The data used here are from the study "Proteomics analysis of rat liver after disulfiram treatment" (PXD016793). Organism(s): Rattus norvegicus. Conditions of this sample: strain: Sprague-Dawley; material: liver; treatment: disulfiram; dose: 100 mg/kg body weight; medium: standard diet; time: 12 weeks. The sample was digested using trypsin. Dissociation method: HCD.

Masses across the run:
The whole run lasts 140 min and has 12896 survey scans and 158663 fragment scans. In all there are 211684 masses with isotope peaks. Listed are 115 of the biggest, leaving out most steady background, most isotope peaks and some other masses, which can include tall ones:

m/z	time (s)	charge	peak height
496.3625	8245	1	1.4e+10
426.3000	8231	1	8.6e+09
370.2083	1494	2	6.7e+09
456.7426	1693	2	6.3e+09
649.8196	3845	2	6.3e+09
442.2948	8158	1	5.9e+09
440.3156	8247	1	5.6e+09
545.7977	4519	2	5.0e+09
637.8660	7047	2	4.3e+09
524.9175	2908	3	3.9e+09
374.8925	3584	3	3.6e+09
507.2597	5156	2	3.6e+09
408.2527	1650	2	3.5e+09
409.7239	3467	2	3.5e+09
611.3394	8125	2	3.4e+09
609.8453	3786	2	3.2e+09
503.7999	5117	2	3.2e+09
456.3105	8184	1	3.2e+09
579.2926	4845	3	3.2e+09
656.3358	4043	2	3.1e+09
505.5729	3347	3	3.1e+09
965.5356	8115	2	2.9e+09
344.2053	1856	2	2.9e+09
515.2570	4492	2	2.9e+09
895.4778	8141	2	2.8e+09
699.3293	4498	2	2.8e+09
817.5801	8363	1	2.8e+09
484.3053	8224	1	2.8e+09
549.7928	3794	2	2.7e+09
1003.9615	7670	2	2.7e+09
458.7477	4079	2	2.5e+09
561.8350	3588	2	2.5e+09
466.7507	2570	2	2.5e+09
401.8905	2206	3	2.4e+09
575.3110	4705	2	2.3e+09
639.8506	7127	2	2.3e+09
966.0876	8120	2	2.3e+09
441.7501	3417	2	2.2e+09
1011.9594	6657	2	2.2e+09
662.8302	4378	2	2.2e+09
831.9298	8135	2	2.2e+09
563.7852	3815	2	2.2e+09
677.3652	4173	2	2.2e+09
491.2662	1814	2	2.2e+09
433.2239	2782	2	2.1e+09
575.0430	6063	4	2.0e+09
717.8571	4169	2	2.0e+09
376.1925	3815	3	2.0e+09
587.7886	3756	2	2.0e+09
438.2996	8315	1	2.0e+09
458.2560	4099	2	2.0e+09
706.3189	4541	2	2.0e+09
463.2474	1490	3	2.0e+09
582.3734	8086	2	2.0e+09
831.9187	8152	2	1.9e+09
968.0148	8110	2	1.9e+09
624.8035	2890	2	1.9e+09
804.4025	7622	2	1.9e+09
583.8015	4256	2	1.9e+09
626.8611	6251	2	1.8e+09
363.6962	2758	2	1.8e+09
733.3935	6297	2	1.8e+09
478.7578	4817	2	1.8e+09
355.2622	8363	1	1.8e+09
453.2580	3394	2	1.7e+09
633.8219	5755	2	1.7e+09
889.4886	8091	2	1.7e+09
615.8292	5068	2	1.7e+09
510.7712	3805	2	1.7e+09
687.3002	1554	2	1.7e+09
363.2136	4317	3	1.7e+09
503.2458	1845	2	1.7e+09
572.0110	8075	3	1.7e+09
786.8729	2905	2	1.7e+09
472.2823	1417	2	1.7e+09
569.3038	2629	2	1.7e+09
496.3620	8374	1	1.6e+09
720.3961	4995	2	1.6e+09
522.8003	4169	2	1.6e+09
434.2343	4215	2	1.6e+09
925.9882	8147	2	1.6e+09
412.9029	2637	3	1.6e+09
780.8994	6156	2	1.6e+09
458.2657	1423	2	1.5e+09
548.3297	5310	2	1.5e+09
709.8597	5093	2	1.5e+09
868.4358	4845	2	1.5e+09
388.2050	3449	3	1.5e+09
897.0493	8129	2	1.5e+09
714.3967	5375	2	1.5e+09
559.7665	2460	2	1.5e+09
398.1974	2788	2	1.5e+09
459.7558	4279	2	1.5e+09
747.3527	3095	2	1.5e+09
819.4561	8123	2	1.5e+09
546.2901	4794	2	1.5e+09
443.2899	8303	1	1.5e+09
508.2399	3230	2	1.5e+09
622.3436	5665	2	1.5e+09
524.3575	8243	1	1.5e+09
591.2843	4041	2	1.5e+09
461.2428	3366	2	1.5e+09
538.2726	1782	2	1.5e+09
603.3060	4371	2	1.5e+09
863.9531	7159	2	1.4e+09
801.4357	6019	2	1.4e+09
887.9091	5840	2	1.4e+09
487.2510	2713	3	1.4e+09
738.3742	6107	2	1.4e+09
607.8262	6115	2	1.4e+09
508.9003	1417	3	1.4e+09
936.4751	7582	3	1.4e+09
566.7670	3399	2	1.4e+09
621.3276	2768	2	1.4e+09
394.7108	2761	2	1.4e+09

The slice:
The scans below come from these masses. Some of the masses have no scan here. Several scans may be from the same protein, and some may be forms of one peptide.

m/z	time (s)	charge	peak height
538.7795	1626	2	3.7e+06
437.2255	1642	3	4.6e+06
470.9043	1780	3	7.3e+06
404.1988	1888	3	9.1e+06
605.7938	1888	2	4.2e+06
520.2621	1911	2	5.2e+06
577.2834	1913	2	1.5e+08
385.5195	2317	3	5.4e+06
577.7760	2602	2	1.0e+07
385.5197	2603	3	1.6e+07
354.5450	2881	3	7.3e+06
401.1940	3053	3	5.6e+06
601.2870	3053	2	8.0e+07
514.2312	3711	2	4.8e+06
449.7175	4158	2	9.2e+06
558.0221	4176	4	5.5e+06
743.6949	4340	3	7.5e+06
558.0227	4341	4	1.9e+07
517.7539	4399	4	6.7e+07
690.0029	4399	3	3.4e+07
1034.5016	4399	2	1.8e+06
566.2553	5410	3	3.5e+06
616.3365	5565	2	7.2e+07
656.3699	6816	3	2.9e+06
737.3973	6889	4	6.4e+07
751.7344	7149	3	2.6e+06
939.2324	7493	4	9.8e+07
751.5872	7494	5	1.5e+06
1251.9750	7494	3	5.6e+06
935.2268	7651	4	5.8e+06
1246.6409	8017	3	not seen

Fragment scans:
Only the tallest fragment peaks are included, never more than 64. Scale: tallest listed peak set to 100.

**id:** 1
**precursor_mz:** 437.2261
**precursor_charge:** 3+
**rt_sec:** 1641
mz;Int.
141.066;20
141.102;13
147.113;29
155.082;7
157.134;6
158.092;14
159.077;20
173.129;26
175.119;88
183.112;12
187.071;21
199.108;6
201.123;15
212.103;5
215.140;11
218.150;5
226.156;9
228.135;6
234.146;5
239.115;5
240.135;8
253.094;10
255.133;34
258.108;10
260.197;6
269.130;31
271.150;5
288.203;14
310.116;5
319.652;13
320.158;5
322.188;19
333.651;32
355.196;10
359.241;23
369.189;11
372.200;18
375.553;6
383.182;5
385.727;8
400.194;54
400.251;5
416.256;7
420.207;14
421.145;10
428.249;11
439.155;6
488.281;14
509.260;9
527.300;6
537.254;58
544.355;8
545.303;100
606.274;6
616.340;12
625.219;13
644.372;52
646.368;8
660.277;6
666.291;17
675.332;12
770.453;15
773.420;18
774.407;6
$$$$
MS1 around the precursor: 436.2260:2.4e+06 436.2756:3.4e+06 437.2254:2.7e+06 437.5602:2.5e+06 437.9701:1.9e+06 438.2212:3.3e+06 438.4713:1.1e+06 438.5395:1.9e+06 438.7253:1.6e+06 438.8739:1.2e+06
Annotation:
545.303	y5
175.119	y1
537.254	b4
400.194	b3
644.372	y6
333.651	b5^2
269.130	b4^2
359.241	y3
187.071	internal GE
159.077	internal GE-CO
372.200	a3
773.420	y7
666.291	b5
288.203	y2
158.092	y1-NH3
488.281	y4
258.108	internal GEA
509.260	a4
527.300	y5-H2O
383.182	b6^2
271.150	b2
First choice: RNEHEVGEAIR (0.99)
Source protein: Aldo-keto reductase family 1 member D1 (Akr1d1, P31210)

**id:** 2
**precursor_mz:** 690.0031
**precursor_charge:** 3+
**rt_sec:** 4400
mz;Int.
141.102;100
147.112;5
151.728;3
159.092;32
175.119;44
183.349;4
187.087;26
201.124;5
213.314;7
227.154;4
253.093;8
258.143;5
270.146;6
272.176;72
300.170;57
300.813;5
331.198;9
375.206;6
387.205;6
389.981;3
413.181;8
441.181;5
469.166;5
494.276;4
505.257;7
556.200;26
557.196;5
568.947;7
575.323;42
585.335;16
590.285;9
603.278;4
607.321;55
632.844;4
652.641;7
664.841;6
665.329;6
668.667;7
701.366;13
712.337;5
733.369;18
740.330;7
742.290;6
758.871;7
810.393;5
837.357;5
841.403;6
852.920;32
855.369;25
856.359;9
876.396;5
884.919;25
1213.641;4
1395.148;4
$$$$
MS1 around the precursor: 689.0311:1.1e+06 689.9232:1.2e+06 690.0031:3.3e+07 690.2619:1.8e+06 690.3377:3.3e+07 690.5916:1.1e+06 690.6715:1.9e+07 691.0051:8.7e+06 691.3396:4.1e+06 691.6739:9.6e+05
Annotation:
272.176	a2
300.170	b2
607.321	y10^2
175.119	y1
575.323	y10-CH4SO^2
159.092	imm(W)
852.920	y15-CH4SO^2
884.919	y15^2
855.369	b7
733.369	y12^2
585.335	y5
701.366	y12-CH4SO^2
590.285	y15^3
253.093	internal DH
740.330	b6
668.667	precursor-CH4SO^3
387.205	b3
664.841	y11^2
841.403	y14^2
837.357	b7-H2O
876.396	y15-NH3^2
712.337	a6
469.166	internal TDHD
603.278	b5
494.276	y8^2
1213.641	y10
First choice: LWSTDHDPEM[+15.9949]VRPALER (0.99)
Source protein: Aldo-keto reductase family 1 member D1 (Akr1d1, P31210)

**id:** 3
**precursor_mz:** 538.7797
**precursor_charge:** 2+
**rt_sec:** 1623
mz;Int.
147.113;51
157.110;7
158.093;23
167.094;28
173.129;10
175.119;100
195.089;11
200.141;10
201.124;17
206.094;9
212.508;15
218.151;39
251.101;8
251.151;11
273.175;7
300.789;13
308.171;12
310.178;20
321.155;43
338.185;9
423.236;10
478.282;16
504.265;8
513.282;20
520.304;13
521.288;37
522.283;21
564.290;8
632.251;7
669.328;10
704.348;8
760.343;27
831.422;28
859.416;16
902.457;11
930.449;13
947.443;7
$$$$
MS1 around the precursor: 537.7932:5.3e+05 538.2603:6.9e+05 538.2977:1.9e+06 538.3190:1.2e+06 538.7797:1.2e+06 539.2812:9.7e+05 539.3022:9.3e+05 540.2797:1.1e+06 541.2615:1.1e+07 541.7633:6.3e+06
Annotation:
147.113	y1
218.151	y2
831.422	a7
760.343	b6
513.282	b4
201.124	y2-NH3
859.416	b7
930.449	b8
902.457	y8-H2O
200.141	y2-H2O
564.290	y5
First choice: RQLDSC[+57.0215]VAK (0.98)
Source protein: Protein FAM136A (Fam136a, B0BN94)

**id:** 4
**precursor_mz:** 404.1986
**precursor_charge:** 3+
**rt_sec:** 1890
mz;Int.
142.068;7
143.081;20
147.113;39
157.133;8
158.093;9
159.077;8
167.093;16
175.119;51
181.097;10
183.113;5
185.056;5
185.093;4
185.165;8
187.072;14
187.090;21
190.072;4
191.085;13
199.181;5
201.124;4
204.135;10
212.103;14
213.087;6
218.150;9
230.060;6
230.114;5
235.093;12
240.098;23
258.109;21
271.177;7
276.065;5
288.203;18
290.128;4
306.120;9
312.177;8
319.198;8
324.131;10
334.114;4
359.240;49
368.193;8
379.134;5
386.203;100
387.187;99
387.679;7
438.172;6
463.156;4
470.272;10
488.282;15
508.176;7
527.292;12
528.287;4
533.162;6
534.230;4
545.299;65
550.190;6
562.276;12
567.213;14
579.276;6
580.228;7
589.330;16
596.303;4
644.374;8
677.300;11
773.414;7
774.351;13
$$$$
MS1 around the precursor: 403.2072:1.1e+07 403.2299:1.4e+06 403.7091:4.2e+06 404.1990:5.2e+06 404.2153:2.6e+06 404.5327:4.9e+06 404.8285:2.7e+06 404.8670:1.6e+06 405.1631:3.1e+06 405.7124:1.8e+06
Annotation:
545.299	y5
175.119	y1
359.240	y3
240.098	internal GEA-H2O
258.109	internal GEA
288.203	y2
488.282	y4
567.213	b4
527.292	y5-H2O
470.272	y4-H2O
158.093	y1-NH3
644.374	y6
271.177	y2-NH3
773.414	y7
438.172	b3
550.190	b4-NH3
First choice: [+57.0215]-NEHEVGEAIR (0.35) / NEH[+57.0215]EVGEAIR (0.35)
The fragments leave the site open.
Source protein: Aldo-keto reductase family 1 member D1 (Akr1d1, P31210), if the peptide is right

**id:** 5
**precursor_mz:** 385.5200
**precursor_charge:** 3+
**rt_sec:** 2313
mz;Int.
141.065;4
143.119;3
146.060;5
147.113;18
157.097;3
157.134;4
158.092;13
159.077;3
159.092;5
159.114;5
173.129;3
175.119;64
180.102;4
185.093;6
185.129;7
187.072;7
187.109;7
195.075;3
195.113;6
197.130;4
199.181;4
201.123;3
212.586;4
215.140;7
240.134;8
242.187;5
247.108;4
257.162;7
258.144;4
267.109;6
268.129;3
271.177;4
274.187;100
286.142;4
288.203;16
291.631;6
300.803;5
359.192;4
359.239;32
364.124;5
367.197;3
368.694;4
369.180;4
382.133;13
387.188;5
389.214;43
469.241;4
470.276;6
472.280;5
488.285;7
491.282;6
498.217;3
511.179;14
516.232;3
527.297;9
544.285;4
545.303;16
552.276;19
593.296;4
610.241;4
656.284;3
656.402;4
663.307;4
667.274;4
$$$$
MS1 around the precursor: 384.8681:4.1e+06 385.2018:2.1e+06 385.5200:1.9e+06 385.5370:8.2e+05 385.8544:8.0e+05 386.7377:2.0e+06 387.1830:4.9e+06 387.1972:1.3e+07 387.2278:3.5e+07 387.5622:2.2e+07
Against scan 1, this peptide measures about 155.12 Da lighter. Recurring here: scan 1's y1, y2, y3, y4 and y5. Shifted by that mass: scan 1's b4 to 382.133 (b3 here), b5 to 511.179 (b4 here).
Annotation:
175.119	y1
359.239	y3
288.203	y2
545.303	y5
511.179	b4
382.133	b3
158.092	y1-NH3
527.297	y5-H2O
488.285	y4
470.276	y4-H2O
364.124	b3-H2O
667.274	b6
610.241	b5
286.142	internal EVG
271.177	y2-NH3
268.129	internal EVG-H2O
First choice: N[+0.9840]EHEVGEAIR (0.98)
Source protein: Aldo-keto reductase family 1 member D1 (Akr1d1, P31210)

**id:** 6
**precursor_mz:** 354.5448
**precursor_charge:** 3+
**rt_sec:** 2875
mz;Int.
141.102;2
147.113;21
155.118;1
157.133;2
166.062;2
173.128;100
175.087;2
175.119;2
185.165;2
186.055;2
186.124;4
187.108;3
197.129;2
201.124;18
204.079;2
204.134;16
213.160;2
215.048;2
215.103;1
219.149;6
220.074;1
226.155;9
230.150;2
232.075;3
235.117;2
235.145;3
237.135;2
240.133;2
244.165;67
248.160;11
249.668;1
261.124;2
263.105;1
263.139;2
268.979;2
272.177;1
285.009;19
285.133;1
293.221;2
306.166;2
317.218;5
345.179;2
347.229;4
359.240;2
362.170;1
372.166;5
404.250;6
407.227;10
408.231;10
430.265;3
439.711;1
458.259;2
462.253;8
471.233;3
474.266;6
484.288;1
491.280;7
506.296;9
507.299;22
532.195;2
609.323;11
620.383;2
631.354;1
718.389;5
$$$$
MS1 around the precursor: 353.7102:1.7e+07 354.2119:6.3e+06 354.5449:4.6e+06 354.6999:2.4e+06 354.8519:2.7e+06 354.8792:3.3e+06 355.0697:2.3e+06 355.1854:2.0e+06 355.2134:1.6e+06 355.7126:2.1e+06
Annotation:
147.113	y1
204.134	y2
491.280	y5
404.250	y4
317.218	y3
186.124	y2-H2O
430.265	a4
187.108	y2-NH3
458.259	b4
First choice: IKESLSSIGK (0.90)
Source protein: Protein FAM136A (Fam136a, B0BN94)

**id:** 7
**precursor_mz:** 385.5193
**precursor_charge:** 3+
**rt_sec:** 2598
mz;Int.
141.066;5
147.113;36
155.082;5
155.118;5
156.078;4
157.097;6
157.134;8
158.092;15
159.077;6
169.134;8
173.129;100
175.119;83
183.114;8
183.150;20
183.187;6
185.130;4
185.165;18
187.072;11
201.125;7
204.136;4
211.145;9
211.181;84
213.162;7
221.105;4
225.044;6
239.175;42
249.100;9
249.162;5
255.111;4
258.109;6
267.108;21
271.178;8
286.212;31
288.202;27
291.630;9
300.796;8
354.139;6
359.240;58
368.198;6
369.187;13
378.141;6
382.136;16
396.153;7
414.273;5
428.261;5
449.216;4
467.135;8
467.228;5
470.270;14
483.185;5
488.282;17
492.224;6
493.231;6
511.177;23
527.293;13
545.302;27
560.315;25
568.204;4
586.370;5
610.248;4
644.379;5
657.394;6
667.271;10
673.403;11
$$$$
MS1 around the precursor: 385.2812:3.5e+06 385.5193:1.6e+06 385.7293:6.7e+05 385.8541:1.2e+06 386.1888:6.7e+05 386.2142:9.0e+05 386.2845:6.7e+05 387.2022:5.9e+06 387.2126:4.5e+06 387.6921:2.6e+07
The same precursor as scan 5, but 5 min later. Shared peaks include that scan's b4, b5, b6, y1, y2, y3, y4 and y5.
Annotation:
175.119	y1
359.240	y3
288.202	y2
545.302	y5
511.177	b4
488.282	y4
382.136	b3
158.092	y1-NH3
470.270	y4-H2O
527.293	y5-H2O
667.271	b6
271.178	y2-NH3
396.153	internal EHE
258.109	internal GEA
354.139	a3
378.141	internal EHE-H2O
483.185	a4
644.379	y6
610.248	b5
First choice: N[+0.9840]EHEVGEAIR (0.95)
Source protein: Aldo-keto reductase family 1 member D1 (Akr1d1, P31210)

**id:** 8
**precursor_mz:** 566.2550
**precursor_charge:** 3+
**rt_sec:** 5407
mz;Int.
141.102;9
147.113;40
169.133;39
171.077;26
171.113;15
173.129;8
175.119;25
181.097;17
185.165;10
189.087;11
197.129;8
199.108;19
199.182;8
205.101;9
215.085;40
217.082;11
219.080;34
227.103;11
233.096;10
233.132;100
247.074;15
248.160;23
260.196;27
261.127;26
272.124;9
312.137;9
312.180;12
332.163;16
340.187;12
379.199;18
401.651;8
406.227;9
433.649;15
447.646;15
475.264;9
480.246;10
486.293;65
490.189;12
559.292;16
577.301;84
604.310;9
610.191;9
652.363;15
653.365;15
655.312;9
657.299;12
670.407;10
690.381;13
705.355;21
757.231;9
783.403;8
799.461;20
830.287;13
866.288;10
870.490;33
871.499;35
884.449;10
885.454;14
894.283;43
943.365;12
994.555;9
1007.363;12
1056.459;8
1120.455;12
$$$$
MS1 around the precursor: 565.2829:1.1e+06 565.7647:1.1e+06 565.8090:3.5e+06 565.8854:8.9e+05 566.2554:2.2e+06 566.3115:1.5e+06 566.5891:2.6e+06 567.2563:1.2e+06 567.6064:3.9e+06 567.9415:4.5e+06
Annotation:
577.301	y5
894.283	b7
215.085	a2
147.113	y1
248.160	y2
379.199	y3
181.097	y3-H2O^2
559.292	y5-H2O
447.646	b7^2
830.287	b7-CH4SO
690.381	y6
1120.455	b9
943.365	b8-CH4SO
1007.363	b8
480.246	y4
866.288	a7
757.231	b6
610.191	b5
1056.459	b9-CH4SO
First choice: C[+39.9949]VDDHM[+15.9949]HLIPTMTK (0.70)
Source protein: Protein FAM136A (Fam136a, B0BN94), if the peptide is right

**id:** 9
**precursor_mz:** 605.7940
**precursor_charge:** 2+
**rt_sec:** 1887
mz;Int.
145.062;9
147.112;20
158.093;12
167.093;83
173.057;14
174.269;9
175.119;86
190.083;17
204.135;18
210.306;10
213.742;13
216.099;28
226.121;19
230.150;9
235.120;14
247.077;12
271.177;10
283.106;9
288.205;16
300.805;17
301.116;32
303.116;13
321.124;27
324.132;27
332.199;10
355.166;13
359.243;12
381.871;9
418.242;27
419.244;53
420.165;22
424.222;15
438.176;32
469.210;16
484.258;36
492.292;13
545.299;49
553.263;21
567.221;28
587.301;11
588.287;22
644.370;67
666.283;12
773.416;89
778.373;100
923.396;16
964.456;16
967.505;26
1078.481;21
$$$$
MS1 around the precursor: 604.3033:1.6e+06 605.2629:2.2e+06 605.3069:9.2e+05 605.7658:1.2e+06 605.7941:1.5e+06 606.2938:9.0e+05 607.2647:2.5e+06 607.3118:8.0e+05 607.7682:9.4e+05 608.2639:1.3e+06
Against scan 5, the neutral mass is about 56.04 Da heavier. Recurring here: that scan's y1, y2, y3 and y5. Moved by the same mass: scan 5's b3 to 438.176, b4 to 567.221, b5 to 666.283.
Annotation:
773.416	y7
175.119	y1
644.370	y6
545.299	y5
484.258	y8^2
438.176	b3
216.099	a2
567.221	b4
324.132	internal EH[+57.0215]
967.505	y8
420.165	b3-H2O
288.205	y2
923.396	b8
666.283	b5
158.093	y1-NH3
359.243	y3
271.177	y2-NH3
First choice: NEH[+57.0215]EVGEAIR (0.70)
Source protein: Aldo-keto reductase family 1 member D1 (Akr1d1, P31210), if the peptide is right

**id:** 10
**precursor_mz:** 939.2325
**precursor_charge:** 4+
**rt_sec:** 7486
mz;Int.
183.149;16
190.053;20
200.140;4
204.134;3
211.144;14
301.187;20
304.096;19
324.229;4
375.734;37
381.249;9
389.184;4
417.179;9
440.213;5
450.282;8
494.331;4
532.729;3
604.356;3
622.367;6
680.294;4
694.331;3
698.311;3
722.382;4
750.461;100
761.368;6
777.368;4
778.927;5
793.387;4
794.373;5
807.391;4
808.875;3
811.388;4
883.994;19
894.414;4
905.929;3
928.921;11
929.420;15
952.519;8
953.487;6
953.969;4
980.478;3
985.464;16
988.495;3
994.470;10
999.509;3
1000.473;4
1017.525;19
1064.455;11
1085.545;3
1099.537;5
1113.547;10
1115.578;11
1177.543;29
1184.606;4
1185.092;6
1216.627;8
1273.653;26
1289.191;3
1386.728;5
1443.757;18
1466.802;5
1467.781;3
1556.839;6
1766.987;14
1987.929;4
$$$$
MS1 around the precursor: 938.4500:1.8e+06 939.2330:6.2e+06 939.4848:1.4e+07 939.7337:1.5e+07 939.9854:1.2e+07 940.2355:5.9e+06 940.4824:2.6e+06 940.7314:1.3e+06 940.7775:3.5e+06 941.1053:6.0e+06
Annotation:
750.461	y7
375.734	y7^2
1177.543	b10
1273.653	y12
301.187	y3
190.053	b1
883.994	y17^2
304.096	b2
1443.757	y14
985.464	b18-H2O^2
183.149	internal IP-CO
929.420	b17-NH3^2
1766.987	y17
211.144	internal IP
928.921	b17-H2O^2
1064.455	b9
1115.578	y10
994.470	b18^2
1113.547	b10-CH4SO
417.179	b3
381.249	internal PIIG
450.282	internal PRPV
952.519	y9
1216.627	y11
1556.839	y15
1099.537	b20^2
778.927	y15^2
440.213	b4-CH4SO
1386.728	y13
894.414	b16^2
324.229	internal IPL
389.184	a3
1987.929	b18
722.382	y14^2
494.331	internal PIIGL
808.875	b14^2
1289.191	y25^2
532.729	b9^2
604.356	internal PRPVPG
204.134	y2
First choice: [+42.0106]-M[+15.9949]NLSTANHHIPLNDGNSIPIIGLGTYSDPRPVPGK (0.99)
Source protein: Aldo-keto reductase family 1 member D1 (Akr1d1, P31210)

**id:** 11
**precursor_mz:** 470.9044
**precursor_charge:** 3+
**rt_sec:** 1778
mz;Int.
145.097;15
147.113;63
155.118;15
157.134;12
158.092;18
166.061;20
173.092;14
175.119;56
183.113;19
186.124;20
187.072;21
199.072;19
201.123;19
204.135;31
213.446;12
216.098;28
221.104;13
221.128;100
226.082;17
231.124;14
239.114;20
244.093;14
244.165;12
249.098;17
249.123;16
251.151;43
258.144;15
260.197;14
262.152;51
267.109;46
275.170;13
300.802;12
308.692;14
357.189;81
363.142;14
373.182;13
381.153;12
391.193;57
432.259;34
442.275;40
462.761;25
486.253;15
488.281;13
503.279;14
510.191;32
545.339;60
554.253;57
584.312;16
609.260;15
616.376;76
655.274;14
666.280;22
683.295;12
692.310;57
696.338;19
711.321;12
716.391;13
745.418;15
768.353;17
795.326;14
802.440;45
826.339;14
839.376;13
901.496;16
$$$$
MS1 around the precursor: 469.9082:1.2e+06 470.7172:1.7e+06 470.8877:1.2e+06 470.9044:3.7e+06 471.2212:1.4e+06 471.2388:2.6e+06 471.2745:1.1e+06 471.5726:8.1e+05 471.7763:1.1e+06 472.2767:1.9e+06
Annotation:
616.376	y5
147.113	y1
545.339	y4
802.440	y7
432.259	y3
510.191	b4
216.098	a2
666.280	b6
226.082	b2-H2O
584.312	y10^2
609.260	b5
258.144	y2-H2O
745.418	y6
795.326	b7
244.093	b2
308.692	y5^2
363.142	b3-H2O
381.153	b3
First choice: NEHEVGEAIREK (0.99)
Source protein: Aldo-keto reductase family 1 member D1 (Akr1d1, P31210)

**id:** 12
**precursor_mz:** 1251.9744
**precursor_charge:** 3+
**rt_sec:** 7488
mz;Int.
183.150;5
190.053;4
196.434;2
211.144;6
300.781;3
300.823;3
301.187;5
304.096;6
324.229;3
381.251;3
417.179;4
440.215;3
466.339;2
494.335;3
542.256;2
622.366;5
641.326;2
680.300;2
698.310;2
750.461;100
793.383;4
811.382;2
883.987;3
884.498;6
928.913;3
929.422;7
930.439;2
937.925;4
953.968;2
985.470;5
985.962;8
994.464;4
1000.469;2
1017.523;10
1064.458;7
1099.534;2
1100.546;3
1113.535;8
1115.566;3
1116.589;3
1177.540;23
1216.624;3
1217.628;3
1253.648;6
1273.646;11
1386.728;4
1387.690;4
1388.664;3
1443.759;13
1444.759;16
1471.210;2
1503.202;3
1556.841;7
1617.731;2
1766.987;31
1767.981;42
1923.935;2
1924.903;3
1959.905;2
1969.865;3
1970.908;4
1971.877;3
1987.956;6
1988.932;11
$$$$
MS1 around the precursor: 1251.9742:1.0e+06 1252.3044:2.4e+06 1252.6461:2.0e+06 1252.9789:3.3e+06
Same neutral mass as scan 10, at another charge and at about the same time. Shared peaks include scan 10's y7, y11, y12, y13, y14, y15, y17 and y17^2.
Annotation:
750.461	y7
1767.981	y17 M+1
1766.987	y17
1177.540	b10
1444.759	y14 M+1
1443.759	y14
1273.646	y12
1113.535	b10-CH4SO
985.962	b18-NH3^2
1556.841	y15
929.422	b17-NH3^2
1064.458	b9
304.096	b2
211.144	internal IP
985.470	b18-H2O^2
301.187	y3
183.150	internal IP-CO
1386.728	y13
417.179	b3
937.925	b17^2
994.464	b18^2
1970.908	b18-NH3
190.053	b1
1387.690	b12
494.335	internal PIIGL
883.987	y17^2
928.913	b17-H2O^2
1217.628	y11 M+1
324.229	internal IPL
381.251	internal PIIG
440.215	b4-CH4SO
1216.624	y11
1923.935	b18-CH4SO
1099.534	b20^2
First choice: [+42.0106]-M[+15.9949]NLSTANHHIPLNDGNSIPIIGLGTYSDPRPVPGK (0.90)
Source protein: Aldo-keto reductase family 1 member D1 (Akr1d1, P31210)

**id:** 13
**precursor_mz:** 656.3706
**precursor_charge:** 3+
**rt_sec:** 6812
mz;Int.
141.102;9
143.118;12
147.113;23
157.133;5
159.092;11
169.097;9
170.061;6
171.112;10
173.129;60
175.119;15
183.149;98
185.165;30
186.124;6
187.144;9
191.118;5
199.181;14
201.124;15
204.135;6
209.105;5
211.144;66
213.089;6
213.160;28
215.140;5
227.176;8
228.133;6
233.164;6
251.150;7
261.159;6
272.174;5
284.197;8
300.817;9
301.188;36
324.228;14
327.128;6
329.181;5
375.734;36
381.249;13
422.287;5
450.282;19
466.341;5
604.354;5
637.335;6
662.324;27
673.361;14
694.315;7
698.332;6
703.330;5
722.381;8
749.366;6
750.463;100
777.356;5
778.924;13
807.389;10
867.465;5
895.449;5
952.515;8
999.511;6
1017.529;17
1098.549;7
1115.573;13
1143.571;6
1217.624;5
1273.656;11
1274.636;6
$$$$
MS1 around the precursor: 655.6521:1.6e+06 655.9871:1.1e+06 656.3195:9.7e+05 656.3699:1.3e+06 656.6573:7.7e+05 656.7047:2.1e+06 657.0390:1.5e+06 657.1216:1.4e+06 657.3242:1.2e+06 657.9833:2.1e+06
Compared with scan 10, this peptide measures about 1786.81 Da lighter. Shared peaks include that scan's y3, y7, y7^2, y9, y10, y12, y14^2 and y15^2. Moved by the same mass: scan 10's b18 to 201.124 (b2 here).
Annotation:
750.463	y7
173.129	a2
375.734	y7^2
301.188	y3
147.113	y1
450.282	internal PRPV
201.124	b2
324.228	internal IPI
1115.573	y10
381.249	internal PIIG
778.924	y15^2
1273.656	y12
952.515	y9
722.381	y14^2
284.197	internal IIG
1098.549	y10-NH3
637.335	y12^2
204.135	y2
186.124	y2-H2O
228.133	internal GLG
329.181	internal GLGT
1217.624	b12
604.354	internal PRPVPG
First choice: SIPIIGLGTYSDPRPVPGK (0.99)
Source protein: Aldo-keto reductase family 1 member D1 (Akr1d1, P31210)

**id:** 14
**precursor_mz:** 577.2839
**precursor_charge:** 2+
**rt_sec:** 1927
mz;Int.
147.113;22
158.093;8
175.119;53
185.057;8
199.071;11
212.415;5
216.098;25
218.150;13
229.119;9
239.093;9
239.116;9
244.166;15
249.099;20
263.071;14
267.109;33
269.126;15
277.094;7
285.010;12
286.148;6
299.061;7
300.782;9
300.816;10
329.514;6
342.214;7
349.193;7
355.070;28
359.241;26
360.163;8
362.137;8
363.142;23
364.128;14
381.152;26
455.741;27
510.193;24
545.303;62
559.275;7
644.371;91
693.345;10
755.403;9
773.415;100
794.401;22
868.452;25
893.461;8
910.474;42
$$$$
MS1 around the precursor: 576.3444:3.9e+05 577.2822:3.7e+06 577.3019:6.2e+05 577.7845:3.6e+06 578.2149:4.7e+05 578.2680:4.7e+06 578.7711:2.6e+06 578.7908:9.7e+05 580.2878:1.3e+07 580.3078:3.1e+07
Against scan 7, the neutral mass is about 0.98 Da lighter. Shared peaks include scan 7's y1, y3, y5 and y6. Shifted by that mass: scan 7's b3 to 381.152, b4 to 510.193.
Annotation:
773.415	y7
644.371	y6
545.303	y5
175.119	y1
910.474	y8
267.109	internal EH
455.741	y8^2
381.152	b3
359.241	y3
216.098	a2
510.193	b4
363.142	b3-H2O
249.099	internal EH-H2O
364.128	b3-NH3
755.403	y7-H2O
239.116	internal EH-CO
229.119	internal EV
158.093	y1-NH3
342.214	y3-NH3
First choice: NEHEVGEAIR (0.99)
Source protein: Aldo-keto reductase family 1 member D1 (Akr1d1, P31210)

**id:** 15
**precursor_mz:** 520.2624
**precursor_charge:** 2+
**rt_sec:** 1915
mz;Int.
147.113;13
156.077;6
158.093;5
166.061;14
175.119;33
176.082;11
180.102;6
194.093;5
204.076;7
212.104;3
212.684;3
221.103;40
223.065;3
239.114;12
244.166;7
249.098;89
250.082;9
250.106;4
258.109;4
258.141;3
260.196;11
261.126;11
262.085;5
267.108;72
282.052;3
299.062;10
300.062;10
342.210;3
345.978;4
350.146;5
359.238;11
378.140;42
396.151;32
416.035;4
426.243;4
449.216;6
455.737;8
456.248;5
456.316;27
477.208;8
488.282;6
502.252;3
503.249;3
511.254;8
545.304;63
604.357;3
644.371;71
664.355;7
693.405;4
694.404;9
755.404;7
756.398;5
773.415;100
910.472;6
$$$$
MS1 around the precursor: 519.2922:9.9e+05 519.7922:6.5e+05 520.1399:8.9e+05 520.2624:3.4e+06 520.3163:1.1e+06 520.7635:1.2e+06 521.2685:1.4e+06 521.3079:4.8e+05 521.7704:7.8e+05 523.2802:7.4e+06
Compared with scan 14, this peptide measures about 114.04 Da lighter. The two peak together, so the shorter may have broken off the longer in the ion source. The peaks in common include that scan's y1, y3, y5, y6, y7, y8 and y8^2. Moved by the same mass: that scan's b3 to 267.108 (b2 here), b4 to 396.151 (b3 here).
Annotation:
773.415	y7
249.098	b2-H2O
267.108	b2
644.371	y6
545.304	y5
378.140	b3-H2O
175.119	y1
396.151	b3
239.114	a2
359.238	y3
455.737	y8^2
511.254	precursor-H2O^2
477.208	b4-H2O
755.404	y7-H2O
910.472	y8
488.282	y4
158.093	y1-NH3
258.109	internal GEA
342.210	y3-NH3
First choice: EHEVGEAIR (0.99)
Source protein: Aldo-keto reductase family 1 member D1 (Akr1d1, P31210)

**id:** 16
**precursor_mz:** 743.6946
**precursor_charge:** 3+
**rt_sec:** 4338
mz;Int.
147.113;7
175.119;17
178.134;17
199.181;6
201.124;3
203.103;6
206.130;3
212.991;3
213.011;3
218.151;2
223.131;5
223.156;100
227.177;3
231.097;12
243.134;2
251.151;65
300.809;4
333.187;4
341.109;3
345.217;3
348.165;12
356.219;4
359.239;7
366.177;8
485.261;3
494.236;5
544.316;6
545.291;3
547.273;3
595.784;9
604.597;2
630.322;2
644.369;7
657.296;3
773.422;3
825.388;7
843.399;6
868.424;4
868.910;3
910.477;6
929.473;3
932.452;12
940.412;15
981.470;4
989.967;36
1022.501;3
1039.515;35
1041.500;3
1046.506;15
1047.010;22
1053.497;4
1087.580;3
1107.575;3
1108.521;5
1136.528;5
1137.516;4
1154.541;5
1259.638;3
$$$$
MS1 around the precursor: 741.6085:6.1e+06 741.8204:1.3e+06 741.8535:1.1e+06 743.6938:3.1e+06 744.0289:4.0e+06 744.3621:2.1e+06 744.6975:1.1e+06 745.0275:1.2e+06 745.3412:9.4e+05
Compared with scan 7, the neutral mass is about 1074.53 Da heavier. Recurring here: scan 7's y1, y3 and y6.
Annotation:
223.156	a2
251.151	b2
989.967	y17^2
1039.515	y9
1047.010	y18^2 M+1
175.119	y1
1046.506	y18^2
348.165	b3-H2O
932.452	y16^2
595.784	b10^2
366.177	b3
359.239	y3
644.369	y6
910.477	y8
1154.541	y10
494.236	b5
1136.528	y10-H2O
868.424	y14^2
1137.516	y10-NH3
773.422	y7
1022.501	y9-NH3
657.296	b6
First choice: HIDGAYVYRN[+0.9840]EHEVGEAIR (0.98)
Source protein: Aldo-keto reductase family 1 member D1 (Akr1d1, P31210)

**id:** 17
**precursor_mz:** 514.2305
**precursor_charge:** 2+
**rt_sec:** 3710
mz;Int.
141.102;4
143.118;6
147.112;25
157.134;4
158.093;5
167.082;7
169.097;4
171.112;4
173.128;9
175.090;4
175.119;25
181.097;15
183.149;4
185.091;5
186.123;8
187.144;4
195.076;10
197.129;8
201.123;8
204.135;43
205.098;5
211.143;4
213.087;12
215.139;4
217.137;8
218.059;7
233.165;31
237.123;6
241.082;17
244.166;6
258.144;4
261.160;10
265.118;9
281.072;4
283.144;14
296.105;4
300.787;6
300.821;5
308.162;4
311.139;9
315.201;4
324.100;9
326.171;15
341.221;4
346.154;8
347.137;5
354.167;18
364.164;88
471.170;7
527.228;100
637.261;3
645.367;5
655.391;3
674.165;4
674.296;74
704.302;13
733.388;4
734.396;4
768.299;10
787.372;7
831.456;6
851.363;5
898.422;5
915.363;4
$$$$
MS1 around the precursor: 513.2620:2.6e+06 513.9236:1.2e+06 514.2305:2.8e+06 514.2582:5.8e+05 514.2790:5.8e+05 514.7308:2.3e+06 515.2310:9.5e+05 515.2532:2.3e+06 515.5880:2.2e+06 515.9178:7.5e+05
Annotation:
527.228	y4
364.164	y3
674.296	y5
204.135	y2
233.165	internal IF-CO
147.112	y1
354.167	b3
241.082	b2
326.171	a3
283.144	internal FY-CO
213.087	a2
261.160	internal IF
324.100	internal YC[+57.0215]
311.139	internal FY
346.154	y3-H2O
186.123	y2-H2O
787.372	y6
218.059	internal C[+57.0215]G
471.170	internal FYC[+57.0215]
898.422	y7
347.137	y3-NH3
296.105	internal YC[+57.0215]-CO
First choice: EE[-18.0106]IFYC[+57.0215]GK (0.50) / E[-18.0106]EIFYC[+57.0215]GK (0.40)
The fragments leave the site open.
Source protein: Aldo-keto reductase family 1 member D1 (Akr1d1, P31210)

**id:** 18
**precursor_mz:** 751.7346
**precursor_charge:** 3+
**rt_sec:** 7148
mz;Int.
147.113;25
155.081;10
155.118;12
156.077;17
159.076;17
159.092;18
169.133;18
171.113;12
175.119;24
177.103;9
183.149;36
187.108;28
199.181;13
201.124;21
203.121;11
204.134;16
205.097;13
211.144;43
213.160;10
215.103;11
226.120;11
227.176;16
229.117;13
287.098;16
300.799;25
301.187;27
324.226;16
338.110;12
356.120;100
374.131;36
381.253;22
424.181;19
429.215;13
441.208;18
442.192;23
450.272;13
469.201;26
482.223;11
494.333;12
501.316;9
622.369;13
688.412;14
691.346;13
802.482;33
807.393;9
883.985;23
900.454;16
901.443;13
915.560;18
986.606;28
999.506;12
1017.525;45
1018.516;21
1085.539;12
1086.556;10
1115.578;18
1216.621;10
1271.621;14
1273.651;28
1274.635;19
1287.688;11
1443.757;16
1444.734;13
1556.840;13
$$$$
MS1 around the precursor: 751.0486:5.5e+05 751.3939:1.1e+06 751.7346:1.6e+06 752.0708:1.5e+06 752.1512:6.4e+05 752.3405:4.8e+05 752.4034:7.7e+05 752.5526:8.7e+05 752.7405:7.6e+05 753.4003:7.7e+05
Relative to scan 13, the neutral mass is about 286.09 Da heavier. Shared peaks include scan 13's y1, y2, y3, y10 and y12.
Annotation:
356.120	b4-H2O
374.131	b4
1273.651	y12
187.108	y2-NH3
301.187	y3
469.201	b5-H2O
147.113	y1
883.985	y17^2
1115.578	y10
1443.757	y14
287.098	b3
204.134	y2
324.226	internal IPI
1556.840	y15
494.333	internal PIIGL
1216.621	y11
First choice: DGNSIPIIGLGTYSDPRPVPGK (0.99)
Source protein: Aldo-keto reductase family 1 member D1 (Akr1d1, P31210)

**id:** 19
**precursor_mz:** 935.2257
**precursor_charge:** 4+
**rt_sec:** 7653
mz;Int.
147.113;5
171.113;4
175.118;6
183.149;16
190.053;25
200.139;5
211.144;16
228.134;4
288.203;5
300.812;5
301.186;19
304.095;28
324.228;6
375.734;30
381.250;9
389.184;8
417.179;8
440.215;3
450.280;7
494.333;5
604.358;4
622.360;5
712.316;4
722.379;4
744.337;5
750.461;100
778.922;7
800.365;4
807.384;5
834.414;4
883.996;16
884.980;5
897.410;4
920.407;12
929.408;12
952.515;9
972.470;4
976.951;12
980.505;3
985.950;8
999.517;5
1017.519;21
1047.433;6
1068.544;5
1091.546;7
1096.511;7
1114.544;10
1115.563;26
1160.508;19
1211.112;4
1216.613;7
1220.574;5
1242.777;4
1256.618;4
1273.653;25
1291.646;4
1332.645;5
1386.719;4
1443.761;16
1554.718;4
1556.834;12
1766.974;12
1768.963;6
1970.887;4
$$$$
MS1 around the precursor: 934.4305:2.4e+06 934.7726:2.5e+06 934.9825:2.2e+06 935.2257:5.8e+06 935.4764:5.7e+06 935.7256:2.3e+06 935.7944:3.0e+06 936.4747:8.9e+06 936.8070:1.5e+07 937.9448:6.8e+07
Against scan 10, this peptide measures about 16.03 Da lighter. Shared peaks include that scan's y12, y13, y14, y14^2, y15, y15^2, y17 and y17^2. Moved by the same mass, divided by the ion's charge: that scan's b20^2 to 1091.546.
Annotation:
750.461	y7
375.734	y7^2
1115.563	y10
1273.653	y12
301.186	y3
183.149	internal IP-CO
211.144	internal IP
1443.761	y14
883.996	y17^2
1556.834	y15
1766.974	y17
952.515	y9
381.250	internal PIIG
450.280	internal PRPV
1091.546	b20^2
778.922	y15^2
1216.613	y11
324.228	internal IPL
147.113	y1
494.333	internal PIIGL
200.139	internal NL-CO
604.358	internal PRPVPG
171.113	internal IG
228.134	internal NL
1386.719	y13
1256.618	y12-NH3
722.379	y14^2
440.215	internal PLND
First choice: [+42.0106]-MNLSTANHHIPLNDGNSIPIIGLGTYSDPRPVPGK (0.90)
Source protein: Aldo-keto reductase family 1 member D1 (Akr1d1, P31210)

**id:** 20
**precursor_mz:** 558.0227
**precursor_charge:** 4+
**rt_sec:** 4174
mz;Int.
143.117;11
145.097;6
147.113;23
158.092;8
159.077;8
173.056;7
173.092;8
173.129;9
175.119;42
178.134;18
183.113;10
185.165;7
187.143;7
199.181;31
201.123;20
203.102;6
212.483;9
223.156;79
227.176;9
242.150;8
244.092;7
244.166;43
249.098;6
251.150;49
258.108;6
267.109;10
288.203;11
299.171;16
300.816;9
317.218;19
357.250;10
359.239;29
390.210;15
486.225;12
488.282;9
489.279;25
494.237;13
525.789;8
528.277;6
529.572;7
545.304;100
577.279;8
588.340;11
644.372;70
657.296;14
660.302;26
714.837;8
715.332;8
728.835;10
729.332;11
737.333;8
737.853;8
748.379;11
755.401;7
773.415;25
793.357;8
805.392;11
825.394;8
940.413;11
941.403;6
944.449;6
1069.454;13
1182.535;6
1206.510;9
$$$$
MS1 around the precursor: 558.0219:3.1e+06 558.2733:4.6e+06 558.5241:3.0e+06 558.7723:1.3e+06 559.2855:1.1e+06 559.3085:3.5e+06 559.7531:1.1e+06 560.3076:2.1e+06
Same neutral mass as scan 16, in a different charge state, but 3 min earlier. The peaks in common include that scan's b2, b5, b6, y1, y3, y6 and y7.
Annotation:
545.304	y5
223.156	a2
644.372	y6
251.150	b2
175.119	y1
359.239	y3
660.302	b11^2
773.415	y7
657.296	b6
494.237	b5
486.225	b12^3
288.203	y2
729.332	b12^2 M+1
728.835	b12^2
267.109	internal EH
488.282	y4
793.357	b13^2
158.092	y1-NH3
244.092	internal DGA
755.401	y7-H2O
173.056	internal DG
528.277	y5-NH3
258.108	internal GEA
249.098	internal EH-H2O
First choice: HIDGAYVYRN[+0.9840]EHEVGEAIR (0.90)
Source protein: Aldo-keto reductase family 1 member D1 (Akr1d1, P31210)

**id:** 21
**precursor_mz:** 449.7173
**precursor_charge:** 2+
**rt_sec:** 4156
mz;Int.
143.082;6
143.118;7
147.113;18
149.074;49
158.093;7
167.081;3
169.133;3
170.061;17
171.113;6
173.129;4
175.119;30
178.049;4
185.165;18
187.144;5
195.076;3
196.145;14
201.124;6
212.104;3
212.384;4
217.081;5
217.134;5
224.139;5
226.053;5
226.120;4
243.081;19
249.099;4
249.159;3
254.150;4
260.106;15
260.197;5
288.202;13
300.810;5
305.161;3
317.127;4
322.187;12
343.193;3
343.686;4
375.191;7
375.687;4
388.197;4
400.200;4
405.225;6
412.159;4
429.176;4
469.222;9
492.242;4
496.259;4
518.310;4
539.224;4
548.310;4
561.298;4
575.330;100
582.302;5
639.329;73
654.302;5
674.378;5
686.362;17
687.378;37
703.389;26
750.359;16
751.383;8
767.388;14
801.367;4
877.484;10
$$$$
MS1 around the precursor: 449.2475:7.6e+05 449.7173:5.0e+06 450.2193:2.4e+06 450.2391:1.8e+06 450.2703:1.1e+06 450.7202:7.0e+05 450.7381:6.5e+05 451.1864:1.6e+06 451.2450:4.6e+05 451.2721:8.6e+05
Annotation:
575.330	y5-CH4SO
639.329	y5
175.119	y1
703.389	y6-CH4SO
243.081	b2-NH3
750.359	y6-NH3
260.106	b2
767.388	y6
322.187	y2
469.222	y3
158.093	y1-NH3
405.225	y3-CH4SO
582.302	y4
518.310	y4-CH4SO
317.127	b3
375.687	y6-NH3^2
305.161	y2-NH3
First choice: MQGLM[+15.9949]FR (0.99)
Source protein: Protein FAM136A (Fam136a, B0BN94)

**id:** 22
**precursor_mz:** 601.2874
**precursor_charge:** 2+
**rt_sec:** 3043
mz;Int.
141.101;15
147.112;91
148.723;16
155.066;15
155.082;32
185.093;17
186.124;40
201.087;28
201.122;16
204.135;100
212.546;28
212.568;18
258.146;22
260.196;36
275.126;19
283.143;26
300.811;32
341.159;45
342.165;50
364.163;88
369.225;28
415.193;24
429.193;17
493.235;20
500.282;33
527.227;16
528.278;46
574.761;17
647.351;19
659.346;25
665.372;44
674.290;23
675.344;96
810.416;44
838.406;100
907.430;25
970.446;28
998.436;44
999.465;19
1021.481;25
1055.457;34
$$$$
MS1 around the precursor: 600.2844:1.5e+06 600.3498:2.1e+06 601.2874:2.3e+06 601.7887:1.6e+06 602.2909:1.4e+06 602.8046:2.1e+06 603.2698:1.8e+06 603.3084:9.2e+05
Annotation:
204.135	y2
838.406	b6
675.344	b5
147.112	y1
364.163	y3
528.278	b4
810.416	a6
998.436	b7
186.124	y2-H2O
1055.457	b8
500.282	a4
970.446	a7
415.193	b3
674.290	y5
647.351	a5
527.227	y4
First choice: REEIFYC[+57.0215]GK (0.99)
Source protein: Aldo-keto reductase family 1 member D1 (Akr1d1, P31210)

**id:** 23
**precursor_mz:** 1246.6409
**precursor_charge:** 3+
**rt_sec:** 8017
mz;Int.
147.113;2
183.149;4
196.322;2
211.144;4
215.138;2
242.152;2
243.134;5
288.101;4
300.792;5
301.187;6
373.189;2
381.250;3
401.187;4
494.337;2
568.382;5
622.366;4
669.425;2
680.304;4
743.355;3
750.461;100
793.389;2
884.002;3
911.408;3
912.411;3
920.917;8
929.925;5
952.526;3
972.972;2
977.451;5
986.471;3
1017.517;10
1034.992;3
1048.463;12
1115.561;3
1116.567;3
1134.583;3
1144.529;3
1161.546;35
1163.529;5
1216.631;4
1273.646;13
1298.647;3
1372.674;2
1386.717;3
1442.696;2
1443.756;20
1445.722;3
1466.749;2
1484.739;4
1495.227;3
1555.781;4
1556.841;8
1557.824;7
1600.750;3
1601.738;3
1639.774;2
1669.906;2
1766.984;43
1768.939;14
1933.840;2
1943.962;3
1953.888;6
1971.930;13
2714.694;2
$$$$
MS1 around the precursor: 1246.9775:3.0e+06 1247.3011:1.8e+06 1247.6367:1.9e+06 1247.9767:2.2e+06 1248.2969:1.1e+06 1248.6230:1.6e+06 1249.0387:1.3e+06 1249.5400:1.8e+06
Same neutral mass as scan 19, at another charge, but 6 min later. Shared peaks include that scan's y7, y9, y11, y12, y14, y15, y17 and y17^2.
Annotation:
750.461	y7
1766.984	y17
1161.546	b10
1443.756	y14
1273.646	y12
1971.930	b18
1048.463	b9
1556.841	y15
920.917	b17-H2O^2
301.187	y3
977.451	b18-H2O^2
929.925	b17^2
288.101	b2
183.149	internal IP-CO
211.144	internal IP
1216.631	y11
401.187	b3
884.002	y17^2
381.250	internal PIIG
986.471	b18^2
1600.750	b14
912.411	b8 M+1
911.408	b8
1034.992	b19^2
1144.529	b10-NH3
952.526	y9
147.113	y1
494.337	internal PIIGL
1669.906	y16
1639.774	b15-H2O
373.189	a3
First choice: [+42.0106]-MNLSTANHHIPLNDGNSIPIIGLGTYSDPRPVPGK (0.99)
Source protein: Aldo-keto reductase family 1 member D1 (Akr1d1, P31210)

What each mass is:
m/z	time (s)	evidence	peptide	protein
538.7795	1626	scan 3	RQLDSC[+57.0215]VAK	Fam136a
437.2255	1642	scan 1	RNEHEVGEAIR	Akr1d1
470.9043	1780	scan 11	NEHEVGEAIREK	Akr1d1
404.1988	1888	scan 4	[+57.0215]-NEHEVGEAIR (only a guess)	Akr1d1, if the peptide is right
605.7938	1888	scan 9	NEH[+57.0215]EVGEAIR (uncertain)	Akr1d1, if the peptide is right
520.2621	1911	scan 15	EHEVGEAIR	Akr1d1
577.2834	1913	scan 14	NEHEVGEAIR	Akr1d1
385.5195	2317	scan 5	N[+0.9840]EHEVGEAIR	Akr1d1
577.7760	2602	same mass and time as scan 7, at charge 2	N[+0.9840]EHEVGEAIR	Akr1d1
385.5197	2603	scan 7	N[+0.9840]EHEVGEAIR	Akr1d1
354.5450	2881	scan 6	IKESLSSIGK	Fam136a
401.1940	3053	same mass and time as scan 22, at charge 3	REEIFYC[+57.0215]GK	Akr1d1
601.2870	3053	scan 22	REEIFYC[+57.0215]GK	Akr1d1
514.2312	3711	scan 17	EE[-18.0106]IFYC[+57.0215]GK (site uncertain)	Akr1d1
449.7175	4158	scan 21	MQGLM[+15.9949]FR	Fam136a
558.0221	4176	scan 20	HIDGAYVYRN[+0.9840]EHEVGEAIR	Akr1d1
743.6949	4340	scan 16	HIDGAYVYRN[+0.9840]EHEVGEAIR	Akr1d1
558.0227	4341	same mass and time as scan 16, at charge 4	HIDGAYVYRN[+0.9840]EHEVGEAIR	Akr1d1
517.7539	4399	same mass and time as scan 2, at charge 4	LWSTDHDPEM[+15.9949]VRPALER	Akr1d1
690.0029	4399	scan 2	LWSTDHDPEM[+15.9949]VRPALER	Akr1d1
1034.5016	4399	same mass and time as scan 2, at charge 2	LWSTDHDPEM[+15.9949]VRPALER	Akr1d1
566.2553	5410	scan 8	C[+39.9949]VDDHM[+15.9949]HLIPTMTK (uncertain)	Fam136a, if the peptide is right
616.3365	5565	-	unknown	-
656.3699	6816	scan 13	SIPIIGLGTYSDPRPVPGK	Akr1d1
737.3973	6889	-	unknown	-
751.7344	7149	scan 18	DGNSIPIIGLGTYSDPRPVPGK	Akr1d1
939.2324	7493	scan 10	[+42.0106]-M[+15.9949]NLSTANHHIPLNDGNSIPIIGLGTYSDPRPVPGK	Akr1d1
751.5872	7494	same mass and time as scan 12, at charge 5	[+42.0106]-M[+15.9949]NLSTANHHIPLNDGNSIPIIGLGTYSDPRPVPGK	Akr1d1
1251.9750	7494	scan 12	[+42.0106]-M[+15.9949]NLSTANHHIPLNDGNSIPIIGLGTYSDPRPVPGK	Akr1d1
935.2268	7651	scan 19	[+42.0106]-MNLSTANHHIPLNDGNSIPIIGLGTYSDPRPVPGK	Akr1d1
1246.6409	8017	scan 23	[+42.0106]-MNLSTANHHIPLNDGNSIPIIGLGTYSDPRPVPGK	Akr1d1

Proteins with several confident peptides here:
- Scans 1, 2, 5, 7, 10, 11, 12, 13, 14, 15, 16, 17, 18, 19, 20, 22 and 23: 11 peptides of Aldo-keto reductase family 1 member D1 (Akr1d1, P31210). These scans cover residues 1-35, 50-70 and 78-103 of its 326 residues. Scans 4 and 9 may belong here too.
- Scans 3, 6 and 21: 3 peptides of Protein FAM136A (Fam136a, B0BN94). These scans cover residues 28-34, 105-113 and 129-138 of its 138 residues. Scan 8 may belong here too.